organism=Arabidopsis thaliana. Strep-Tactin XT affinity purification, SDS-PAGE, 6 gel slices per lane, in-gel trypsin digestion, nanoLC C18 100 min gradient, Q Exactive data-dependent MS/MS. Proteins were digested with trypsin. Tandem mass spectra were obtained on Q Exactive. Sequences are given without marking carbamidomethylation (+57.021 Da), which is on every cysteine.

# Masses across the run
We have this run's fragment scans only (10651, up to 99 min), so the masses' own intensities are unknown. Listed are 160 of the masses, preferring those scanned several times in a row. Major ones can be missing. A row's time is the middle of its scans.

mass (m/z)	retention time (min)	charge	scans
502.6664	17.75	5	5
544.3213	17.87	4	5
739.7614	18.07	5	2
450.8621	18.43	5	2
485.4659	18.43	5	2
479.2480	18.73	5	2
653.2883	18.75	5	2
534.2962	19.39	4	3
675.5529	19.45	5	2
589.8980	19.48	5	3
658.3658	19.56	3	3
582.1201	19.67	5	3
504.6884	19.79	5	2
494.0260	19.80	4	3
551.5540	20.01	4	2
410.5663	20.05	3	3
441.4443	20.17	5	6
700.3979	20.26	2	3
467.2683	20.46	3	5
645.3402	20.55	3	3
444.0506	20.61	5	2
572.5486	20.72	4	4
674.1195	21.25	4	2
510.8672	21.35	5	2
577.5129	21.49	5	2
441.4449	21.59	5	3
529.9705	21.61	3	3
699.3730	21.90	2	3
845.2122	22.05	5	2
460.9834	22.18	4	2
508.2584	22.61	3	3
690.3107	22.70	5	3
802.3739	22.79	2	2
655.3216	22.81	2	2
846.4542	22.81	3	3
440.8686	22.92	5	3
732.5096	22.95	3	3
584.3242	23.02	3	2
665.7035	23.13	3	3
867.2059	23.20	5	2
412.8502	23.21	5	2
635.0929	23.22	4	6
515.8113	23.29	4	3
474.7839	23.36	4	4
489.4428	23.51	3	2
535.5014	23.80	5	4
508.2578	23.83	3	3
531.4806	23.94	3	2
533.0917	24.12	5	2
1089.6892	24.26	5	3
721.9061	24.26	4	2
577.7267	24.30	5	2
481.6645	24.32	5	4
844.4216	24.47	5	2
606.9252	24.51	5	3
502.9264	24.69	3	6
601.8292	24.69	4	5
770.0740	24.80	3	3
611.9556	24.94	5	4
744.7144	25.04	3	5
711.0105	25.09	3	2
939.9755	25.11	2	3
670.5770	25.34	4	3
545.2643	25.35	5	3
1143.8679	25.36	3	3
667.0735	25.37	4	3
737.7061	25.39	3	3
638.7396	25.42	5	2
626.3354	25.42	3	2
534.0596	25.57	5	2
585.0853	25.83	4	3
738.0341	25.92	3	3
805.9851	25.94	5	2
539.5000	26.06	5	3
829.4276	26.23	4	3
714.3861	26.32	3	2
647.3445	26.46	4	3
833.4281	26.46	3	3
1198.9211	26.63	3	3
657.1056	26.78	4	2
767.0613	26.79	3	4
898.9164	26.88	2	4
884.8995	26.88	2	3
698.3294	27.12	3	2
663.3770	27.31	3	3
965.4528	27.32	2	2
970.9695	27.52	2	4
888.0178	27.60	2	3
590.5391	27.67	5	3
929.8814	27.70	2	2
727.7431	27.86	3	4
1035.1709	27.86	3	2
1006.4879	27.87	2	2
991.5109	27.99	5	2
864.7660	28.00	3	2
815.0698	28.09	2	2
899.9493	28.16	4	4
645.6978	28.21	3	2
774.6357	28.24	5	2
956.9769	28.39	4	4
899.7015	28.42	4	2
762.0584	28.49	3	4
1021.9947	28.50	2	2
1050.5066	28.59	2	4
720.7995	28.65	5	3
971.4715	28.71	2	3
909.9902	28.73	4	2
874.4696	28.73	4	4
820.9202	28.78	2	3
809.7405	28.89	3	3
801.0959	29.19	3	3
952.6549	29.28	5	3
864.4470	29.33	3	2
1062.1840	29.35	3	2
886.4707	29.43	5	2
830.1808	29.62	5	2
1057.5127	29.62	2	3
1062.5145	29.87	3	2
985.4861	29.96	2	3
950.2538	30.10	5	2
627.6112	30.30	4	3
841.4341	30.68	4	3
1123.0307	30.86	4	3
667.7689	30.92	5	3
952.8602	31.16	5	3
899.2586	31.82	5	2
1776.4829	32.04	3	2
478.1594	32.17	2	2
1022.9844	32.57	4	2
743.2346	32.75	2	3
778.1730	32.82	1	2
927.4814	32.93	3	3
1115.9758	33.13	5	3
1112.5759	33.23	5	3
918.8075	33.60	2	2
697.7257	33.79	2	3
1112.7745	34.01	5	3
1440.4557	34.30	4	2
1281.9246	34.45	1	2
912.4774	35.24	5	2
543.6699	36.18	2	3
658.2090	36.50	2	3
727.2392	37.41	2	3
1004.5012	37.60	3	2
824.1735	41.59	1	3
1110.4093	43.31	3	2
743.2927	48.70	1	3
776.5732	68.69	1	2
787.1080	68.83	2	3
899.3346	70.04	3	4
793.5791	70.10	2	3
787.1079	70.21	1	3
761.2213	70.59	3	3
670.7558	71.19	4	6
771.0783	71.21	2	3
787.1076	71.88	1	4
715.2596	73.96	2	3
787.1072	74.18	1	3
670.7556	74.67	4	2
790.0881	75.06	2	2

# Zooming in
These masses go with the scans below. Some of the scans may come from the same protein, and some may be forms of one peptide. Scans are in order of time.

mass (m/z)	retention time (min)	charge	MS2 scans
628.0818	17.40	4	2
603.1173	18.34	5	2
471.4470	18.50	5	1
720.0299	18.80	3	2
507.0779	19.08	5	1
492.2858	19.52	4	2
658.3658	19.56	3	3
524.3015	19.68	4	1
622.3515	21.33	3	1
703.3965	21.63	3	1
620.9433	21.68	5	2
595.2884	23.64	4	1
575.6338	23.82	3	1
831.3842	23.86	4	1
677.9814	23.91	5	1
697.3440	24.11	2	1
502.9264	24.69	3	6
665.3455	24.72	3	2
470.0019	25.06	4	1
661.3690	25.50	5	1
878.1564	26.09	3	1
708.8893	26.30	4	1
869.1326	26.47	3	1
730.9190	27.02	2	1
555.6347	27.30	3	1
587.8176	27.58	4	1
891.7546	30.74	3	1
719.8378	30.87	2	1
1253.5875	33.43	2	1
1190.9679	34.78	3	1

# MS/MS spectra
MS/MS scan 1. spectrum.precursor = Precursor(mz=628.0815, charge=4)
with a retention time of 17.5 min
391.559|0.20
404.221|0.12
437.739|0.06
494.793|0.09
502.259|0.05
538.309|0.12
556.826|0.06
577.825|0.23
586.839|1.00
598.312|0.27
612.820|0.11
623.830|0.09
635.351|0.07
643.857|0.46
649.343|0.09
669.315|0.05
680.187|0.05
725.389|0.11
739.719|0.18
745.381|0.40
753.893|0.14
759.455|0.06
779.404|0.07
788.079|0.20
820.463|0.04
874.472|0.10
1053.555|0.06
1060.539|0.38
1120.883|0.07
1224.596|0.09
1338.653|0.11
Assignments: y8^2+ 494.793 | y9^2+ +S 538.309 | y10^2+ +P 586.839 | y10^3+ 391.559 | y11^2+ +N 643.857 | y12^2+ +Y 725.389 | y13^2+ +G 753.893 | y19^3+ 745.381 | y20^3+ +K 788.079 | b6 759.455 | b7 +D 874.472 | b7^2+ 437.739 | b8^2+ +E 502.259 | b9 +G 1060.539 | b11^2+ +YN 669.315 | y10-18^2+ 577.825 | y11-17^2+ 635.351 | parent-17^4+ 623.830
Top hit: FKERVVDEGYNPSYGARPLRR - 0.99

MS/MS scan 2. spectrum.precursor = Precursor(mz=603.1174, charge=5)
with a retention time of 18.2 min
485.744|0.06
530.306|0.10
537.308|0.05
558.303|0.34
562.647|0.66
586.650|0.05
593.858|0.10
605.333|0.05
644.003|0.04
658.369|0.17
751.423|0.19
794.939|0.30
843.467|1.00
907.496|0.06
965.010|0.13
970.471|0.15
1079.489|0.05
Assignments: y10^2+ 537.308 | y11^2+ +L 593.858 | y12^2+ +E 658.369 | y14^2+ +SV 751.423 | y15^2+ +S 794.939 | y15^3+ 530.306 | y16^2+ +P 843.467 | y16^3+ 562.647 | y18^2+ +GA 907.496 | y18^3+ 605.333 | y19^2+ +D 965.010 | b6 558.303 | b10 970.471 | b10^2+ 485.744
Top hit: AGRSSVPSNNIDGAPSSVELSKNRVAVGSR - 0.90

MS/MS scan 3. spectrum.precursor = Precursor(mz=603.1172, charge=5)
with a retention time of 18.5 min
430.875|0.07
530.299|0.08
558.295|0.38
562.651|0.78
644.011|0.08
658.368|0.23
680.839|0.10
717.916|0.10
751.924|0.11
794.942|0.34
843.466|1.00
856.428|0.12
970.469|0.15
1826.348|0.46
The same precursor as scan 2 and at about the same time. Shared peaks include that scan's b6, b10, y12^2+, y15^2+, y15^3+, y16^2+ and y16^3+.
Assignments: y12^2+ 658.368 | y15^2+ +SSV 794.942 | y15^3+ 530.299 | y16^2+ +P 843.466 | y16^3+ 562.651 | b6 558.295 | b9 +PSN 856.428 | b10 +N 970.469
Top hit: AGRSSVPSNNIDGAPSSVELSKNRVAVGSR - 0.60

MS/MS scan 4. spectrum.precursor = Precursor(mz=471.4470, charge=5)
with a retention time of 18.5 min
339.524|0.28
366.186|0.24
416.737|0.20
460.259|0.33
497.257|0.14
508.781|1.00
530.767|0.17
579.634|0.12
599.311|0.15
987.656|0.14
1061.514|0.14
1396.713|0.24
Relative to scan 1, this peptide measures about 156.10 Da lighter. Shifted by that mass, divided by the ion's charge: scan 1's y8^2+ to 416.737 (y7^2+ here), y9^2+ to 460.259 (y8^2+ here), y10^2+ to 508.781 (y9^2+ here), y10^3+ to 339.524 (y9^3+ here).
Assignments: y7^2+ 416.737 | y8^2+ +S 460.259 | y9^2+ +P 508.781 | y9^3+ 339.524 | b9^2+ 530.767
Top hit: FKERVVDEGYNPSYGARPLR - 0.60

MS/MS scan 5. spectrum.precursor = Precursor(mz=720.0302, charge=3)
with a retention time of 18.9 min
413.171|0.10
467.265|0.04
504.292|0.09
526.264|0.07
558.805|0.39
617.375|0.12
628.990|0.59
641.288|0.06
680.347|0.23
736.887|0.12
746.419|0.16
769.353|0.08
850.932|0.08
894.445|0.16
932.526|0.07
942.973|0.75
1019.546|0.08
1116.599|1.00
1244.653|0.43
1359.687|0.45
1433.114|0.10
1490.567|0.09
Assignments: y4 504.292 | y5 +L 617.375 | y6 +E 746.419 | y8 +SV 932.526 | y9 +S 1019.546 | y10 +P 1116.599 | y10^2+ 558.805 | y12 +GA 1244.653 | y13 +D 1359.687 | y13^2+ 680.347 | y14^2+ +I 736.887 | y16^2+ +NN 850.932 | y17^2+ +S 894.445 | y18^2+ +P 942.973 | y18^3+ 628.990 | internal PSNNI 526.264 | internal PSNNID 641.288
Top hit: SSVPSNNIDGAPSSVELSKNR - 0.99

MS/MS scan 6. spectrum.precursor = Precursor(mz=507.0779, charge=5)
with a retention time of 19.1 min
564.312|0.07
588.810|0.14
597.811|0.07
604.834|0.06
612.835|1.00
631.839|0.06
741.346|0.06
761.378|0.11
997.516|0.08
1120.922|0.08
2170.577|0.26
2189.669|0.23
Assignments: y7 761.378 | y10^2+ +LPR 564.312 | y11^2+ +P 612.835 | b11^2+ 597.811 | y9-17 997.516 | b11-18^2+ 588.810
Top hit: VVHTEQKAVDSLPLPRPSSSEVR - 0.60

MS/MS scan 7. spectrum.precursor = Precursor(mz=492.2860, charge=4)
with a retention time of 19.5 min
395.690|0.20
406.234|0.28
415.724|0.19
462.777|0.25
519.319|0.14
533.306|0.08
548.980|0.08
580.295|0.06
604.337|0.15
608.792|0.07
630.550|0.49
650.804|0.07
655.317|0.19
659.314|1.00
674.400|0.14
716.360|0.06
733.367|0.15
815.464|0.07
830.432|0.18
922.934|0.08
Assignments: y4 533.306 | y5 +A 604.337 | y7 +PE 830.432 | y7^2+ 415.724 | b6 674.400 | b7^2+ +H 406.234 | b8^2+ +I 462.777 | b9^2+ +L 519.319 | y6-17 716.360
Top hit: HVIIPNHILVPEAERTK - 0.90

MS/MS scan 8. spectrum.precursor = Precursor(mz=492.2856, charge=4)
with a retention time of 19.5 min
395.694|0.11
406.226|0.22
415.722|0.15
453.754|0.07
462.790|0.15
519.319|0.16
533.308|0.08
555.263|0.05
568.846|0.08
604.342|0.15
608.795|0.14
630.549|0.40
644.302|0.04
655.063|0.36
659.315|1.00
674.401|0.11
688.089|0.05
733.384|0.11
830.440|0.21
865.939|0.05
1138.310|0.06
The same precursor as scan 7 and at about the same time. Shared peaks include that scan's b6, b7^2+, b9^2+, y4, y5, y7 and y7^2+.
Assignments: y4 533.308 | y5 +A 604.342 | y6 +E 733.384 | y7 +P 830.440 | y7^2+ 415.722 | b6 674.401 | b7^2+ +H 406.226 | b9^2+ +IL 519.319 | b10^2+ +V 568.846
Top hit: HVIIPNHILVPEAERTK - 0.90

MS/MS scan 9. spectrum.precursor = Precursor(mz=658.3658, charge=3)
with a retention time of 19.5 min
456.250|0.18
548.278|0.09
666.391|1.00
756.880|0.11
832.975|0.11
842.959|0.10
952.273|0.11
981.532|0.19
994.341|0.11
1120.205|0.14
Assignments: y4 456.250 | y6 +PL 666.391 | y9 +DSL 981.532 | b5-18 548.278
Top hit: VVHTEQKAVDSLPLPRPS - 0.60

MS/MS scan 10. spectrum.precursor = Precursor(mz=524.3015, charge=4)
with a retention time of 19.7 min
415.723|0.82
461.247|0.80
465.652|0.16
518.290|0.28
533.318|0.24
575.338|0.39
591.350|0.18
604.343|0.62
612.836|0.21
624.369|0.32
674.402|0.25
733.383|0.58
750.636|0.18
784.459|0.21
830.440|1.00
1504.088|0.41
Against scan 7, this peptide measures about 128.06 Da heavier. The peaks in common include that scan's y5, y7 and y7^2+.
Assignments: y5 604.343 | y6 +E 733.383 | y7 +P 830.440 | y7^2+ 415.723 | b4-17 461.247 | b9-17^2+ 518.290 | b11-17^2+ 624.369 | internal PNHILV 674.402
Top hit: QHVIIPNHILVPEAERTK - 0.60

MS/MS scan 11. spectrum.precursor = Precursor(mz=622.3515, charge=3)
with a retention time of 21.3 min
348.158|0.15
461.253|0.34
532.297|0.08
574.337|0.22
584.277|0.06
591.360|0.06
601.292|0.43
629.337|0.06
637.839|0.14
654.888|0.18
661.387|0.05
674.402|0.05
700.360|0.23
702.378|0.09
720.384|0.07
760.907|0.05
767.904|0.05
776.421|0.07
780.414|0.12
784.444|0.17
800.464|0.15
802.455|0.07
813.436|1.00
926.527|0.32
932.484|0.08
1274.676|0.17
Assignments: y5 601.292 | y6 +V 700.360 | y8 +IL 926.527 | y9^2+ +H 532.297 | y11 +PN 1274.676 | y11^2+ 637.839 | y14^2+ +VII 800.464 | b5 591.360 | b7 +PN 802.455 | b4-17 461.253 | b5-17 574.337 | b7-18 784.444
Top hit: QHVIIPNHILVPEAER - 0.90

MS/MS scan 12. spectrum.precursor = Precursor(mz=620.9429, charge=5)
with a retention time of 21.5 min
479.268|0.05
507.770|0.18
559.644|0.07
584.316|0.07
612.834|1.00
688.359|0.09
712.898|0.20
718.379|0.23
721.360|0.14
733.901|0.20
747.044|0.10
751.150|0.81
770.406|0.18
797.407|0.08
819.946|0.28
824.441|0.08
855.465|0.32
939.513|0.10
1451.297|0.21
Assignments: y9^2+ 507.770 | y11^2+ +PL 612.834 | y13^2+ +SL 712.898 | y14^2+ +D 770.406 | y15^2+ +V 819.946 | y16^2+ +A 855.465 | b16^3+ 559.644
Top hit: VAVGSRVVHTEQKAVDSLPLPRPSSSEVR - 0.60

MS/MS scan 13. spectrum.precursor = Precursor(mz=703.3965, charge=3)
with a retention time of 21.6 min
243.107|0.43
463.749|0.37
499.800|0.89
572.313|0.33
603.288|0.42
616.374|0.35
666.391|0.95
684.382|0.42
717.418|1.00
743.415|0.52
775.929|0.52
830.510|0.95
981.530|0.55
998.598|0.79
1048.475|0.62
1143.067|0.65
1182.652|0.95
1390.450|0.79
Assignments: y5 616.374 | y6 +T 717.418 | y7 +L 830.510 | y9 +PA 998.598 | y9^2+ 499.800 | b2 +NQ 243.107 | b8^2+ 463.749 | b18^2+ 981.530
Top hit: NQKLLEEAPSPALTAELRK - 0.90

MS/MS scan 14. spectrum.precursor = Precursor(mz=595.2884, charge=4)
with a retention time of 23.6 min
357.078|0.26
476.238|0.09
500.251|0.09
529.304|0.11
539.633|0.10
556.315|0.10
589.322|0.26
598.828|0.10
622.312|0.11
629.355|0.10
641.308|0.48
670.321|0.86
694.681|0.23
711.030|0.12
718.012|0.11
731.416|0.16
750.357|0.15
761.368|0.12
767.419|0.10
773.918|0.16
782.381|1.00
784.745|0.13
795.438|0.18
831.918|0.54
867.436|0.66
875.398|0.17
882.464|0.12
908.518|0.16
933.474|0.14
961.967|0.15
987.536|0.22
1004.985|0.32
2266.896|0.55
Assignments: y6 795.438 | y7 +L 908.518 | y9^2+ +CK 598.828 | y11^3+ +DD 476.238 | y12^2+ +H 782.381 | y13^2+ +V 831.918 | y14^2+ +A 867.436 | y15^3+ +M 622.312 | y16^3+ +G 641.308 | y17^2+ +S 1004.985 | y17^3+ 670.321
Top hit: (ac)-ANAASGMAVHDDCKLKFMELK - 0.99

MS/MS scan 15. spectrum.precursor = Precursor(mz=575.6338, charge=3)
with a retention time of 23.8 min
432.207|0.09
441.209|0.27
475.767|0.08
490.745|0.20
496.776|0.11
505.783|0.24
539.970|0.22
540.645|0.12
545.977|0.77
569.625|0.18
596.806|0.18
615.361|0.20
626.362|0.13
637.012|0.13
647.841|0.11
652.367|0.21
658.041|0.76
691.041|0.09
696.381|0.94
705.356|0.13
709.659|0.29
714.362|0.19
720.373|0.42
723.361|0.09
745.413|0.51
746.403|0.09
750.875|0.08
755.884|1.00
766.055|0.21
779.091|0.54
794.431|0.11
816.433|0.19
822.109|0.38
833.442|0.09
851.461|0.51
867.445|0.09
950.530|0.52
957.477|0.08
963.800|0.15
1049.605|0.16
Assignments: y7 794.431 | y8 +G 851.461 | y9 +V 950.530 | y9^2+ 475.767 | y10 +V 1049.605 | y12^2+ +NM 647.841 | y13^2+ +D 705.356 | y14^2+ +T 755.884 | y8-18 833.442 | parent-18^3+ 569.625
Top hit: TLTDNMVVGVSKGFEK - 0.90

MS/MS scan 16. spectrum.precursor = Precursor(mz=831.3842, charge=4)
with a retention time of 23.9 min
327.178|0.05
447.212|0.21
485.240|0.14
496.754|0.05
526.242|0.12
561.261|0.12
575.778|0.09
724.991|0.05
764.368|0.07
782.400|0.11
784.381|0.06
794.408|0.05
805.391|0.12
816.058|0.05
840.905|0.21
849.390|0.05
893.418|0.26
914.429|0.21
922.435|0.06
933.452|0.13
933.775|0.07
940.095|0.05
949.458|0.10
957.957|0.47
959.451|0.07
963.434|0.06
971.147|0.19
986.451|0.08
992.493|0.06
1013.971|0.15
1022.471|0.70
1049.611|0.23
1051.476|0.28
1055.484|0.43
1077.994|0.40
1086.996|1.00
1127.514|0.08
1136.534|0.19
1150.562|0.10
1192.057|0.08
Assignments: y4 485.240 | y7 +PTV 782.400 | y13^2+ 805.391 | y14^2+ +A 840.905 | y15^2+ +F 914.429 | y16^2+ +S 957.957 | y17^2+ +E 1022.471 | y18^2+ +E 1086.996 | y18^3+ 724.991 | y19^2+ +V 1136.534 | y27^3+ 1055.484 | b9 922.435 | b10 +E 1051.476 | b10^2+ 526.242 | b11 +V 1150.562 | b11^2+ 575.778 | b18^2+ 986.451 | y16-17^2+ 949.458 | y17-17^2+ 1013.971 | y18-18^2+ 1077.994 | y19-18^2+ 1127.514 | y20-18^2+ 1192.057
Top hit: SAPLSHNSQEVEESFAEEEFRHPTVHSIE - 0.90

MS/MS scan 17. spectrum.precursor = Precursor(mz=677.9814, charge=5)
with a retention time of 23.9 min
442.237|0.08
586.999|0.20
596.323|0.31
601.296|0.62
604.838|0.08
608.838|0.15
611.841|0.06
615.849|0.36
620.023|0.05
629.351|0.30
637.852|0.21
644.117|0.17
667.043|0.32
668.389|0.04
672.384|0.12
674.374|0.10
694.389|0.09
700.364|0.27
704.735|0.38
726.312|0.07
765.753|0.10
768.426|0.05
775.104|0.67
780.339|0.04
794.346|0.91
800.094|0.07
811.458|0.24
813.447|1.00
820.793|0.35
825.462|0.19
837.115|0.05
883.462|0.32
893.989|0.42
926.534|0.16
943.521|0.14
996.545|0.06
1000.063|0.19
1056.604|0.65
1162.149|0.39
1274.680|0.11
Relative to scan 11, this peptide measures about 1520.84 Da heavier. The peaks in common include that scan's y5, y6, y8, y11 and y11^2+.
Assignments: y5 601.296 | y6 +V 700.364 | y7 +L 813.447 | y8 +I 926.534 | y11 +PNH 1274.680 | y11^2+ 637.852 | y12^2+ +I 694.389 | y17^3+ 674.374 | b6 768.426 | b7 +D 883.462 | b7^2+ 442.237 | b8 +L 996.545 | b13^2+ 825.462 | b14^2+ +H 893.989 | b14^3+ 596.323 | b15^2+ +V 943.521 | b15^3+ 629.351 | b16^2+ +I 1000.063 | b16^3+ 667.043 | b17^2+ +I 1056.604 | b17^3+ 704.735 | b19^2+ +PN 1162.149 | b19^3+ 775.104 | b20^3+ +H 820.793
Top hit: LQRQLEDLQIQRQHVIIPNHILVPEAER - 0.99

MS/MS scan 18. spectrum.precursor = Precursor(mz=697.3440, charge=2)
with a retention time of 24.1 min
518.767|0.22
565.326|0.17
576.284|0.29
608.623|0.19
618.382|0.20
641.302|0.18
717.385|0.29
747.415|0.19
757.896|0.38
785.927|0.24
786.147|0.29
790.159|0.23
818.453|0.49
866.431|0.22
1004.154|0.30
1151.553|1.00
Assignments: y5 618.382 | y6 +E 747.415 | y7 +A 818.453 | y9^2+ +SM 518.767 | y10 +D 1151.553 | y10^2+ 576.284
Top hit: LEDSMAEKMLAR - 0.90

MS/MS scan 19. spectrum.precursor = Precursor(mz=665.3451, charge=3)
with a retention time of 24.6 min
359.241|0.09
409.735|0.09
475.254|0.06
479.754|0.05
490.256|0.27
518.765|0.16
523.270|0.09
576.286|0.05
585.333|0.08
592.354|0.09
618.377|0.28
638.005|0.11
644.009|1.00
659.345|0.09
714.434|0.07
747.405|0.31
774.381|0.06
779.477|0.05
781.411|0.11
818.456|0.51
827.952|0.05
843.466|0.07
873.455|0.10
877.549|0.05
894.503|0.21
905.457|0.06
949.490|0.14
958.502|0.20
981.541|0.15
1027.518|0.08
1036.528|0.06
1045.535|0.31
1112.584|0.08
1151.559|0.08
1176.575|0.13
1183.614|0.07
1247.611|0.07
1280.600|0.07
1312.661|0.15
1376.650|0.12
Compared with scan 18, this peptide measures about 600.34 Da heavier. The peaks in common include that scan's y5, y7, y9^2+, y10 and y10^2+.
Assignments: y3 +LAR 359.241 | y5 +KM 618.377 | y7 +AE 818.456 | y7^2+ 409.735 | y8 +M 949.490 | y8^2+ 475.254 | y9 +S 1036.528 | y9^2+ 518.765 | y10 +D 1151.559 | y10^2+ 576.286 | y11 +E 1280.600 | y15^2+ 905.457 | b6 714.434 | b7 +E 843.466 | b8 +D 958.502 | b8^2+ 479.754 | b9 +S 1045.535 | b9^2+ 523.270 | b10 +M 1176.575 | b11 +A 1247.611 | b12 +E 1376.650 | y15-64^2+ 873.455 | b7-64 779.477 | b8-64 894.503 | b9-64 981.541 | b9-18 1027.518 | b10-64 1112.584 | b11-64 1183.614 | b12-64 1312.661 | parent-64^3+ 644.009 | parent-18^3+ 659.345
Top hit: AIM(ox)RLLEDSMAEKMLAR - 0.99

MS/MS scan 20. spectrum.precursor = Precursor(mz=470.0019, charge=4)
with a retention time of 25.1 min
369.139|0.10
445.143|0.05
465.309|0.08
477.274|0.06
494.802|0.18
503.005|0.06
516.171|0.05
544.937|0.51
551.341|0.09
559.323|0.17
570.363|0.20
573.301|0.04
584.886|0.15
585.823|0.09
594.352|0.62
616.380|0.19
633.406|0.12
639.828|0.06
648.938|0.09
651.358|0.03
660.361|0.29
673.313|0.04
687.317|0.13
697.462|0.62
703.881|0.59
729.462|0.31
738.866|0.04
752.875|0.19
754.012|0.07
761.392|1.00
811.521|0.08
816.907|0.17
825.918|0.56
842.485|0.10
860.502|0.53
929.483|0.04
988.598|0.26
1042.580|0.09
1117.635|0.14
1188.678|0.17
Assignments: y5 616.380 | y6 +L 729.462 | y7 +M 860.502 | y8 +K 988.598 | y8^2+ 494.802 | y9 +E 1117.635 | y9^2+ 559.323 | y10 +A 1188.678 | y11^2+ +M 660.361 | y12^2+ +S 703.881 | y13^2+ +D 761.392 | y14^2+ +E 825.918 | y7-18 842.485 | y11-18^2+ 651.358 | y13-17^2+ 752.875 | y14-18^2+ 816.907
Top hit: LLEDSMAEKMLAREIK - 0.99

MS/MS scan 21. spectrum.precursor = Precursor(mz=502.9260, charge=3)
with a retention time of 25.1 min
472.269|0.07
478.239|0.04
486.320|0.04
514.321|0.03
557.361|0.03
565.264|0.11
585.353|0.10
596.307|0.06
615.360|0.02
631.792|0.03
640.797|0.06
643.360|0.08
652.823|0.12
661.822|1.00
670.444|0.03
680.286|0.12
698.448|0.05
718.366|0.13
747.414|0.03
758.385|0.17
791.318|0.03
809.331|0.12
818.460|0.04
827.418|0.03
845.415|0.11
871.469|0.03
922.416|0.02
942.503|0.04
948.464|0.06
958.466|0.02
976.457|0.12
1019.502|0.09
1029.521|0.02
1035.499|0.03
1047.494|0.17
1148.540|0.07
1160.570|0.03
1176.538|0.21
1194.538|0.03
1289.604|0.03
Assignments: y5 565.264 | y6 +D 680.286 | y7 +E 809.331 | y8 +L 922.416 | y9 +L 1035.499 | y10^2+ +R 596.307 | y11^2+ +M 661.822 | y12^2+ +I 718.366 | b4 472.269 | b5 +L 585.353 | b8 +LED 942.503 | b10 +SM 1160.570 | y7-18 791.318 | y11-18^2+ 652.823 | a5 557.361
Top hit: AIMRLLEDSMAEK - 0.99

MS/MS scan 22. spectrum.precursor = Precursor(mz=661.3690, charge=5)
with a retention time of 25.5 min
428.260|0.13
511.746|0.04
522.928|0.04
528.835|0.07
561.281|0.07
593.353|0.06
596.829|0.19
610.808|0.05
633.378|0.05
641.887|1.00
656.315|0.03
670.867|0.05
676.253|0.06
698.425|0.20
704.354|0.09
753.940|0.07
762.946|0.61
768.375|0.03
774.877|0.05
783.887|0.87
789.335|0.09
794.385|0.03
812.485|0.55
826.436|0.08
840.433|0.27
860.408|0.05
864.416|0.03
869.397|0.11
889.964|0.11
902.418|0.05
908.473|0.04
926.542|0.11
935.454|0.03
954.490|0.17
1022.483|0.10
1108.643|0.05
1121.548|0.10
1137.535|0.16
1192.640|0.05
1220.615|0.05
Assignments: y9^2+ 528.835 | y10^2+ +E 593.353 | y11^2+ +P 641.887 | y11^3+ 428.260 | y12^2+ +L 698.425 | y13^2+ +E 762.946 | y14^2+ +V 812.485 | y16^2+ +DI 926.542 | b11 1192.640 | b11^2+ 596.829 | b14^2+ +MQD 783.887 | b14^3+ 522.928 | b15^2+ +I 840.433 | b16^2+ +V 889.964 | b17^2+ +E 954.490 | y11-17^2+ 633.378 | y13-18^2+ 753.940 | b14-18^2+ 774.877
Top hit: GIMKPRPVSPEMQDIVELPEIARTQALKR - 0.90

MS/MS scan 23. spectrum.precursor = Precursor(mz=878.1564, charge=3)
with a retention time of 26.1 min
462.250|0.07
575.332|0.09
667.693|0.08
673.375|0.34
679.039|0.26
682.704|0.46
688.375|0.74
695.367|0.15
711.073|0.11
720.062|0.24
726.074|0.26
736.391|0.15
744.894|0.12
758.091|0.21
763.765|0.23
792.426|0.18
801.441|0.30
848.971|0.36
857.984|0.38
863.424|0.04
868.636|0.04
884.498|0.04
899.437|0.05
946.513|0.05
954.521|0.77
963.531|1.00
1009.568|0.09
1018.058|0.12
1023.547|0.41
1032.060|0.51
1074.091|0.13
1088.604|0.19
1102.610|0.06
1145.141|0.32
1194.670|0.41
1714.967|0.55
Assignments: b11^2+ 695.367 | b12^2+ +V 744.894 | b13^2+ +I 801.441 | b14 +I 1714.967 | b14^2+ 857.984 | b16^2+ +PN 963.531 | b17^2+ +H 1032.060 | b18^2+ +I 1088.604 | b19^2+ +L 1145.141 | b20^2+ +V 1194.670 | b12-17^2+ 736.391 | b13-18^2+ 792.426 | b14-18^2+ 848.971 | b16-18^2+ 954.521 | b17-17^2+ 1023.547 | internal PNHIL 575.332
Top hit: QLEDLQIQRQHVIIPNHILVPE - 0.90

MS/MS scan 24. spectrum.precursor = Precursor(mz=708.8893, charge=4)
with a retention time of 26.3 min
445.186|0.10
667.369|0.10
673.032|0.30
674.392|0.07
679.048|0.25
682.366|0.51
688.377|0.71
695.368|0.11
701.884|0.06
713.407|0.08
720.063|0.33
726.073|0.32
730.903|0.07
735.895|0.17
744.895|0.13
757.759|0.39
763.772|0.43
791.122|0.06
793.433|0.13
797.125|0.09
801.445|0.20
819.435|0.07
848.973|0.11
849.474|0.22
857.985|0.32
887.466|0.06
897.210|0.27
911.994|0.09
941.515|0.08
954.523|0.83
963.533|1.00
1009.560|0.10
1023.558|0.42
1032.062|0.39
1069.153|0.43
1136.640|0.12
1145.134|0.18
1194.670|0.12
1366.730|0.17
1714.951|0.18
Relative to scan 23, this peptide measures about 200.08 Da heavier. Recurring here: that scan's b12^2+, b13^2+, b14, b14^2+, b16^2+, b17^2+, b19^2+ and b20^2+.
Assignments: y4 445.186 | b11^2+ 695.368 | b12^2+ +V 744.895 | b13^2+ +I 801.445 | b14 +I 1714.951 | b14^2+ 857.985 | b16^2+ +PN 963.533 | b17^2+ +H 1032.062 | b17^3+ 688.377 | b18^3+ +I 726.073 | b19^2+ +L 1145.134 | b19^3+ 763.772 | b20^2+ +V 1194.670 | y13-18^2+ 713.407 | b12-18^2+ 735.895 | b14-18^2+ 848.973 | b14-17^2+ 849.474 | b16-18^2+ 954.523 | b17-17^2+ 1023.558 | b19-17^2+ 1136.640
Top hit: QLEDLQIQRQHVIIPNHILVPEAE - 0.90

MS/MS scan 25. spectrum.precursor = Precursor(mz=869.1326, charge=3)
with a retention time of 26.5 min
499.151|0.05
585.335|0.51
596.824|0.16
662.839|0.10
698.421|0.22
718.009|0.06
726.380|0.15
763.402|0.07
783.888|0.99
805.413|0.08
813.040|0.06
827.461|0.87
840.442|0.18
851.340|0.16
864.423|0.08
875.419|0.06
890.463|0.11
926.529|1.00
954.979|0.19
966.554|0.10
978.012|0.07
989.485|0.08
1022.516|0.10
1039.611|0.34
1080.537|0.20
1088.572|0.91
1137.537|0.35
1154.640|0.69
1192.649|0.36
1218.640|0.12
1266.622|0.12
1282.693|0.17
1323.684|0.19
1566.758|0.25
Compared with scan 22, this peptide measures about 697.43 Da lighter. The peaks in common include scan 22's b11, b11^2+, b14^2+ and b15^2+.
Assignments: y5 585.335 | y6 +L 698.421 | y7 +E 827.461 | y8 +V 926.529 | y9 +I 1039.611 | y10 +D 1154.640 | y11 +Q 1282.693 | y19^2+ 1088.572 | b9 966.554 | b11 +PE 1192.649 | b11^2+ 596.824 | b12 +M 1323.684 | b13^2+ +Q 726.380 | b14 +D 1566.758 | b14^2+ 783.888 | b15^2+ +I 840.442
Top hit: GIMKPRPVSPEMQDIVELPEIAR - 0.90

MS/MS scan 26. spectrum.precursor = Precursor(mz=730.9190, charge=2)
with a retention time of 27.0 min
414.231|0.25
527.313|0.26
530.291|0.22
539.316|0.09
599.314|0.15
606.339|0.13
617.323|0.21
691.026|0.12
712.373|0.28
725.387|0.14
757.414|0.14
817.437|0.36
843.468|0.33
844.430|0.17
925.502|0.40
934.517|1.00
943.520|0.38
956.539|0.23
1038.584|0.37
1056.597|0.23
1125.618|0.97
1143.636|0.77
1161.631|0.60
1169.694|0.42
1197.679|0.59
Assignments: y10 934.517 | y12 +NL 1161.631 | b4 414.231 | b5 +L 527.313 | b10 943.520 | b11 +I 1056.597 | b12 +S 1143.636 | b10-18 925.502 | b11-18 1038.584 | b12-18 1125.618
Top hit: SLVNLGGSKSISISV - 0.90

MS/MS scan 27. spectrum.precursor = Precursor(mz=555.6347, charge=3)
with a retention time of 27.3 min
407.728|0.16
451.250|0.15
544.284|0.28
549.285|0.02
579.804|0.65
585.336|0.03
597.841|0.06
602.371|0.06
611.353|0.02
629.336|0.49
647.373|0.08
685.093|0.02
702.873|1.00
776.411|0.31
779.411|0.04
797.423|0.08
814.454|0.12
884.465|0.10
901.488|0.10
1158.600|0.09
Assignments: y5 602.371 | y7 +PD 814.454 | y7^2+ 407.728 | y8 +S 901.488 | y8^2+ 451.250 | y9^2+ +W 544.284 | y10 +A 1158.600 | y10^2+ 579.804 | y11^2+ +V 629.336 | y12^2+ +F 702.873 | y13^2+ +F 776.411 | y5-17 585.336 | y7-17 797.423 | y8-17 884.465
Top hit: IFFVAWSPDTARVR - 0.99

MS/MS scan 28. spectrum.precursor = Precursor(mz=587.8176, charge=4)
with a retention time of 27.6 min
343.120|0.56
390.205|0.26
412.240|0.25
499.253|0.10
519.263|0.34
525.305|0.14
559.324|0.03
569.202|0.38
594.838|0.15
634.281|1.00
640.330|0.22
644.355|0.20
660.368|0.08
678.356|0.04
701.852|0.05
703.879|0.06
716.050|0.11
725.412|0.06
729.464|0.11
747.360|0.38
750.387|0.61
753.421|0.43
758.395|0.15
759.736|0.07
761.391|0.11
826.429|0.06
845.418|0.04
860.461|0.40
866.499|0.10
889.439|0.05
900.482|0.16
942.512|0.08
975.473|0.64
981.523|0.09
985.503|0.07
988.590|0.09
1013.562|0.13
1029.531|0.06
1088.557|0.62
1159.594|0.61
Compared with scan 20, this peptide measures about 471.26 Da heavier. Shared peaks include scan 20's y6, y8, y9^2+, y11^2+, y12^2+ and y13^2+.
Assignments: y6 729.464 | y8 +KM 988.590 | y9^2+ +E 559.324 | y10^2+ +A 594.838 | y11^2+ +M 660.368 | y12^2+ +S 703.879 | y13^2+ +D 761.391 | y17^3+ 678.356 | y19^3+ +IM 759.736 | b8 942.512 | b9 +S 1029.531
Top hit: AIMRLLEDSMAEKMLAREIK - 0.90

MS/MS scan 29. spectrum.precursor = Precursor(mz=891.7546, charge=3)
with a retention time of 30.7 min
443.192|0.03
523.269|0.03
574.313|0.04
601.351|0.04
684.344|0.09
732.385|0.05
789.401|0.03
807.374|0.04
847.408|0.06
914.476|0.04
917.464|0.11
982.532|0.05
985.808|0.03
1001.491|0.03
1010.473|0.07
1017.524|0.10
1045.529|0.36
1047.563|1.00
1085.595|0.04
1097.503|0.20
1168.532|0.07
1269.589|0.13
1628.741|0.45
Assignments: y5 684.344 | y6 +Y 847.408 | y7 +Y 1010.473 | y8 +S 1097.503 | y9 +A 1168.532 | y10 +T 1269.589 | y13 +PFD 1628.741 | b5 601.351 | b6 +M 732.385 | b7 +G 789.401 | b8 +Q 917.464 | b9 +Q 1045.529 | b9^2+ 523.269 | a9 1017.524
Top hit: RLPSFMGQQPFDTASYYAQFYR - 0.99

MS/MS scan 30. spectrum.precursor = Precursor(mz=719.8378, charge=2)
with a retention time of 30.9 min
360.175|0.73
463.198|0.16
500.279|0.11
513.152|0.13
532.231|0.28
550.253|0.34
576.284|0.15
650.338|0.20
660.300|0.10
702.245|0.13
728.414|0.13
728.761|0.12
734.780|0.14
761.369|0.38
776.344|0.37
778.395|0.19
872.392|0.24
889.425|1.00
Assignments: y5 550.253 | b5 576.284 | b7 +GQ 761.369 | b8 +Q 889.425 | y5-18 532.231 | y6-18 660.300 | b8-17 872.392 | internal PSFM 463.198
Top hit: LPSFMGQQPFDTA - 0.85

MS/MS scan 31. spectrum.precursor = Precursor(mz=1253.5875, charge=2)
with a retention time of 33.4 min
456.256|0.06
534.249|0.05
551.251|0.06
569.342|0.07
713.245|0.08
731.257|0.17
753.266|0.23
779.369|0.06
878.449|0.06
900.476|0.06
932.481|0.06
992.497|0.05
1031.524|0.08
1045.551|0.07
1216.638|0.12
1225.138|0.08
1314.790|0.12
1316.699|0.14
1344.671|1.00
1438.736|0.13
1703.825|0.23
Assignments: b4 456.256 | b5 +L 569.342 | b8 +PSF 900.476 | b9 +M 1031.524 | b11 +GQ 1216.638 | b12 +Q 1344.671 | b15 +PFD 1703.825
Top hit: DALRLPSFMGQQPFDTASYYAQ - 0.90

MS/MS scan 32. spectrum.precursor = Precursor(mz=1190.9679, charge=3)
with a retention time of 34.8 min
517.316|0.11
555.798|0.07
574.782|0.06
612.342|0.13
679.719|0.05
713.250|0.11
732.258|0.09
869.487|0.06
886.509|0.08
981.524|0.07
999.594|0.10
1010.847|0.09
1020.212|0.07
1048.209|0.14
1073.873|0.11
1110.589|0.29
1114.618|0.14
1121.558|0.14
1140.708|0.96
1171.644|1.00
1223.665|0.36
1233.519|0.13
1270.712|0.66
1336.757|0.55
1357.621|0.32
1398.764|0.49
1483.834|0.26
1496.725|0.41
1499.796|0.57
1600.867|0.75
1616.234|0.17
Assignments: y8 886.509 | y9 +L 999.594 | y10 +D 1114.618 | y11 +G 1171.644 | y12 +V 1270.712 | y14 +GA 1398.764 | y16 +TT 1600.867 | b12 1110.589 | b12^2+ 555.798 | b13 +I 1223.665 | b13^2+ 612.342 | b14 +I 1336.757 | b15 +F 1483.834 | y8-17 869.487
Top hit: IVGGLGGRAAEEIIFGDSEVTTGAVGDLQQITGLAR - 0.90

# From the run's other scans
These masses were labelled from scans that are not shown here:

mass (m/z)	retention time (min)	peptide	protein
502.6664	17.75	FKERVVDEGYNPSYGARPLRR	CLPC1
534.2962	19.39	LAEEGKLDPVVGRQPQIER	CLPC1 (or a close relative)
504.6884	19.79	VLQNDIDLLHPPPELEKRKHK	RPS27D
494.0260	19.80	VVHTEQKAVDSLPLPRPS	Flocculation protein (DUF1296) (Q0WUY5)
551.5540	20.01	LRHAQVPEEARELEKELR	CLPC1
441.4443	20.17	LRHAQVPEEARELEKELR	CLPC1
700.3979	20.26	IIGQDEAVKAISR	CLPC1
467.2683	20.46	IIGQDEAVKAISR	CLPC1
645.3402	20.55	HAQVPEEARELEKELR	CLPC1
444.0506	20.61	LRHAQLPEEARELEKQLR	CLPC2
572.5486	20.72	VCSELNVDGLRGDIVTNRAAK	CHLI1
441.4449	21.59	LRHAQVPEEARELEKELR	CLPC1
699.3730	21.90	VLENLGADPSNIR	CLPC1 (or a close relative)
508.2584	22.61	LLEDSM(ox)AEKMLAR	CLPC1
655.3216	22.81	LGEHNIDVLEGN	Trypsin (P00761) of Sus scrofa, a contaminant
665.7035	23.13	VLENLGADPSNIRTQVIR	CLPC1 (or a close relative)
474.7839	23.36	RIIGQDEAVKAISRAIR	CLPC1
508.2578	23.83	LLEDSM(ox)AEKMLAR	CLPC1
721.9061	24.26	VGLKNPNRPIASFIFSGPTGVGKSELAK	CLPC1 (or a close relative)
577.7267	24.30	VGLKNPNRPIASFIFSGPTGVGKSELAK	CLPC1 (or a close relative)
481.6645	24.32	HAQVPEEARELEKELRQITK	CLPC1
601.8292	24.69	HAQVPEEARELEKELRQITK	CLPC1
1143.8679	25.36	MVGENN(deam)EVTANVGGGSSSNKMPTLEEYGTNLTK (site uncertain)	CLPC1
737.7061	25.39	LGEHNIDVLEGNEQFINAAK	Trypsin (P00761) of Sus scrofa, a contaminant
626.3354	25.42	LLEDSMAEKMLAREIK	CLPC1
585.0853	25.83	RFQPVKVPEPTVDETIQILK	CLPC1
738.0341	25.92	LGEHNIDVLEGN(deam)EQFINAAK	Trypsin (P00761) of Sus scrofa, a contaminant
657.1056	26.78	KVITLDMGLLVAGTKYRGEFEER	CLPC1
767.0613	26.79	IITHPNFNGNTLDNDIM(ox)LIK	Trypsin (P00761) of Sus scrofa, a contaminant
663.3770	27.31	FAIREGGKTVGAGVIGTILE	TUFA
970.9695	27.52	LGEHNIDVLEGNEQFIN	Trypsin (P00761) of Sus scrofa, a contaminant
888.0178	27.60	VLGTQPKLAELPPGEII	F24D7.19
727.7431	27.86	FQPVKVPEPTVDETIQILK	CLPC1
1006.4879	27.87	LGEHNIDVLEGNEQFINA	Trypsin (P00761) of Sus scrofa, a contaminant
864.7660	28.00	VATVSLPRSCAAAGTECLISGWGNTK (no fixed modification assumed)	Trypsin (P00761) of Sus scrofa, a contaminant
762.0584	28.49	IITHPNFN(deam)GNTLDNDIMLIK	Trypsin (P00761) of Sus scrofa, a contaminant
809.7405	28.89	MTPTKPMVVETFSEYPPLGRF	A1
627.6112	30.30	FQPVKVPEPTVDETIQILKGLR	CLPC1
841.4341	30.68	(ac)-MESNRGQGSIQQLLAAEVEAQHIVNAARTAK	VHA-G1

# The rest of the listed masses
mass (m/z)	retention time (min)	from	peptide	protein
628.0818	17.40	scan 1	FKERVVDEGYNPSYGARPLRR	CLPC1
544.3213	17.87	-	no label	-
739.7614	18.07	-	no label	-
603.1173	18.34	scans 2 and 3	AGRSSVPSNNIDGAPSSVELSKNRVAVGSR	Flocculation protein (DUF1296) (Q0WUY5)
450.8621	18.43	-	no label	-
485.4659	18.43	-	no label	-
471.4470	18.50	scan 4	FKERVVDEGYNPSYGARPLR (uncertain)	CLPC1, if the peptide is right
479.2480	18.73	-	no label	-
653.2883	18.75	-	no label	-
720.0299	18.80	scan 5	SSVPSNNIDGAPSSVELSKNR	Flocculation protein (DUF1296) (Q0WUY5)
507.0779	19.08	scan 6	VVHTEQKAVDSLPLPRPSSSEVR (uncertain)	Flocculation protein (DUF1296) (Q0WUY5), if the peptide is right
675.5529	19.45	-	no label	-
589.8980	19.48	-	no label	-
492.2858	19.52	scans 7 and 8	HVIIPNHILVPEAERTK	Flocculation protein (DUF1296) (Q0WUY5)
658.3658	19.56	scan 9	VVHTEQKAVDSLPLPRPS (uncertain)	Flocculation protein (DUF1296) (Q0WUY5), if the peptide is right
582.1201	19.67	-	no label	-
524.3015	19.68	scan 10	QHVIIPNHILVPEAERTK (uncertain)	Flocculation protein (DUF1296) (Q0WUY5), if the peptide is right
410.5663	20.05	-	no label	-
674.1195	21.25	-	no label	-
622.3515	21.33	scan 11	QHVIIPNHILVPEAER	Flocculation protein (DUF1296) (Q0WUY5)
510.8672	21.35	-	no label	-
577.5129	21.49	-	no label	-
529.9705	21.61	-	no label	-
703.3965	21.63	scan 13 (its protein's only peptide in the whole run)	NQKLLEEAPSPALTAELRK	CAC2 (rests on one peptide)
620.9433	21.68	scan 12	VAVGSRVVHTEQKAVDSLPLPRPSSSEVR (uncertain)	Flocculation protein (DUF1296) (Q0WUY5), if the peptide is right
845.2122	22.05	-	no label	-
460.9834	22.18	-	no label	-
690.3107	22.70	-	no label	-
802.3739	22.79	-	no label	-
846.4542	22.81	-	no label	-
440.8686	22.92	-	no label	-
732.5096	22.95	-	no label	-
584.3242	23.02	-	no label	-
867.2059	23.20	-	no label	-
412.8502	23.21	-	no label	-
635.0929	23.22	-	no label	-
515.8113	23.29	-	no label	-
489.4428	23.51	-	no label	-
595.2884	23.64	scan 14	(ac)-ANAASGMAVHDDCKLKFMELK	ADF3 (or a close relative)
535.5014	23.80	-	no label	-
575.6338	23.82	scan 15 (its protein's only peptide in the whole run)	TLTDNMVVGVSKGFEK	RPL6 (rests on one peptide)
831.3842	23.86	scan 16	SAPLSHNSQEVEESFAEEEFRHPTVHSIE	Flocculation protein (DUF1296) (Q0WUY5)
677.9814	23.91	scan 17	LQRQLEDLQIQRQHVIIPNHILVPEAER	Flocculation protein (DUF1296) (Q0WUY5)
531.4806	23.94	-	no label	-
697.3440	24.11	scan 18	LEDSMAEKMLAR	CLPC1
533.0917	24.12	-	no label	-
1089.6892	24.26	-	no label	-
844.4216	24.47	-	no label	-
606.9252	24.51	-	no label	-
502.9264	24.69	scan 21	AIMRLLEDSMAEK	CLPC1 (or a close relative)
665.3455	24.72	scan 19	AIM(ox)RLLEDSMAEKMLAR	CLPC1
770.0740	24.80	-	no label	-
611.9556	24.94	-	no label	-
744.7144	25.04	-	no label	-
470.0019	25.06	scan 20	LLEDSMAEKMLAREIK	CLPC1
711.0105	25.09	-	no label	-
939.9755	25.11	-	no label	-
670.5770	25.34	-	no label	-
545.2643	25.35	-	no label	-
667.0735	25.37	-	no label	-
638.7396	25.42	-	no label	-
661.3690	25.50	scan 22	GIMKPRPVSPEMQDIVELPEIARTQALKR	DM2 domain-containing protein (A0A5S9WY68)
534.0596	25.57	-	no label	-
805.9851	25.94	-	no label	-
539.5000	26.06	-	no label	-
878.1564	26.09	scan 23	QLEDLQIQRQHVIIPNHILVPE	Flocculation protein (DUF1296) (Q0WUY5)
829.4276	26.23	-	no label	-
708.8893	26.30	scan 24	QLEDLQIQRQHVIIPNHILVPEAE	Flocculation protein (DUF1296) (Q0WUY5)
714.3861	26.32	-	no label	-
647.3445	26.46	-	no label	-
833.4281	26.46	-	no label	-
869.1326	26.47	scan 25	GIMKPRPVSPEMQDIVELPEIAR	DM2 domain-containing protein (A0A5S9WY68)
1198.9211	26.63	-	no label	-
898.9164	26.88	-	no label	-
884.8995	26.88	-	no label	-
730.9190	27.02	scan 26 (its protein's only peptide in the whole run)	SLVNLGGSKSISISV	KRT1 of Homo sapiens (or a close relative), a contaminant (rests on one peptide)
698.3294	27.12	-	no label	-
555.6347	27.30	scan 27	IFFVAWSPDTARVR	ADF3
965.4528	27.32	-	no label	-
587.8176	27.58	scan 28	AIMRLLEDSMAEKMLAREIK	CLPC1
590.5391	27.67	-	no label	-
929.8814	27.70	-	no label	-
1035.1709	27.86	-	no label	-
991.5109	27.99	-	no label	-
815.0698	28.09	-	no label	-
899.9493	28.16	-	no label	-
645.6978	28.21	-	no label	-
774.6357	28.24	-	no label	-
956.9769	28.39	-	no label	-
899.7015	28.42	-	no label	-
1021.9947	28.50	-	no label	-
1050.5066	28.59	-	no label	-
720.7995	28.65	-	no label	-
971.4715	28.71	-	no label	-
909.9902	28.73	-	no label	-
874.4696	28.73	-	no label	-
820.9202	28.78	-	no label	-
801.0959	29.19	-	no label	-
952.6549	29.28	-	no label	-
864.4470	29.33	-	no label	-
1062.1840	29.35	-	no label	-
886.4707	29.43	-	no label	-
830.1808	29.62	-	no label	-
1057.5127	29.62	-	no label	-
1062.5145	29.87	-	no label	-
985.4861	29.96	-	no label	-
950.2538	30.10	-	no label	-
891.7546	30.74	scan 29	RLPSFMGQQPFDTASYYAQFYR	Flocculation protein (DUF1296) (Q0WUY5)
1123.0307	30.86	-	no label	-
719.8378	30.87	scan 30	LPSFMGQQPFDTA	Flocculation protein (DUF1296) (Q0WUY5)
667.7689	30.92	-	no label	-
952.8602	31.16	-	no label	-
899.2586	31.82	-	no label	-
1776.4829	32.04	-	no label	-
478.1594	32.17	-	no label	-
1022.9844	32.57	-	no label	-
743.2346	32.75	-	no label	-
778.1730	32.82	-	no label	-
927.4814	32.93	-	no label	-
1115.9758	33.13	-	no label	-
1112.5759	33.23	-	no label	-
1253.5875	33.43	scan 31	DALRLPSFMGQQPFDTASYYAQ	Flocculation protein (DUF1296) (Q0WUY5)
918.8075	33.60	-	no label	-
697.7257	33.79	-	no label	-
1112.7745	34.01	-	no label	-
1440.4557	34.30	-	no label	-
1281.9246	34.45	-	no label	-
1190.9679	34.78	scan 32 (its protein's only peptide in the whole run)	IVGGLGGRAAEEIIFGDSEVTTGAVGDLQQITGLAR	FTSH2 (rests on one peptide)
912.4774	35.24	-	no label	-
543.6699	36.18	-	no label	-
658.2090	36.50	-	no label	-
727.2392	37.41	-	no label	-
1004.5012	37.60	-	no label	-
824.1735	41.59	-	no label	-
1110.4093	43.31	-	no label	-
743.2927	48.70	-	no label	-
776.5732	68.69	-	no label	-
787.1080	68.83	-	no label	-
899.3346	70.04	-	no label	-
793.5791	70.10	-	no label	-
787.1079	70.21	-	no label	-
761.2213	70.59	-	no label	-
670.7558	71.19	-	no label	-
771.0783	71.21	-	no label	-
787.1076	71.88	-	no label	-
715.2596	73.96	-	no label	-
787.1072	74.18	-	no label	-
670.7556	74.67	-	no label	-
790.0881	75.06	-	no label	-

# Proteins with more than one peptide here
- Scans 1, 18, 19, 20, 21 and 28: 6 peptides of Chaperone protein ClpC1, chloroplastic (CLPC1, Q9FI56). These scans cover residues 850-890 of its 929 residues. 1 of the peptides could also come from a close relative. Scan 4 may belong here too.
- Scans 2, 5, 7, 8, 11, 16, 17, 23, 24, 29, 30 and 31: 11 peptides of Flocculation protein (DUF1296) (At3g07660, Q0WUY5). These scans cover residues 178-207, 355-384, 410-438 and 520-544 of its 841 residues. Scans 3, 6, 9, 10 and 12 may belong here too.
- Scans 14 and 27: 2 peptides of Actin-depolymerizing factor 3 (ADF3, Q9ZSK4). These scans cover residues 2-22 and 85-98 of its 139 residues. 1 of the peptides could also come from a close relative.
- Scans 22 and 25: 2 peptides of DM2 domain-containing protein (At2g14880, A0A5S9WY68). These scans cover residues 64-92 of its 141 residues.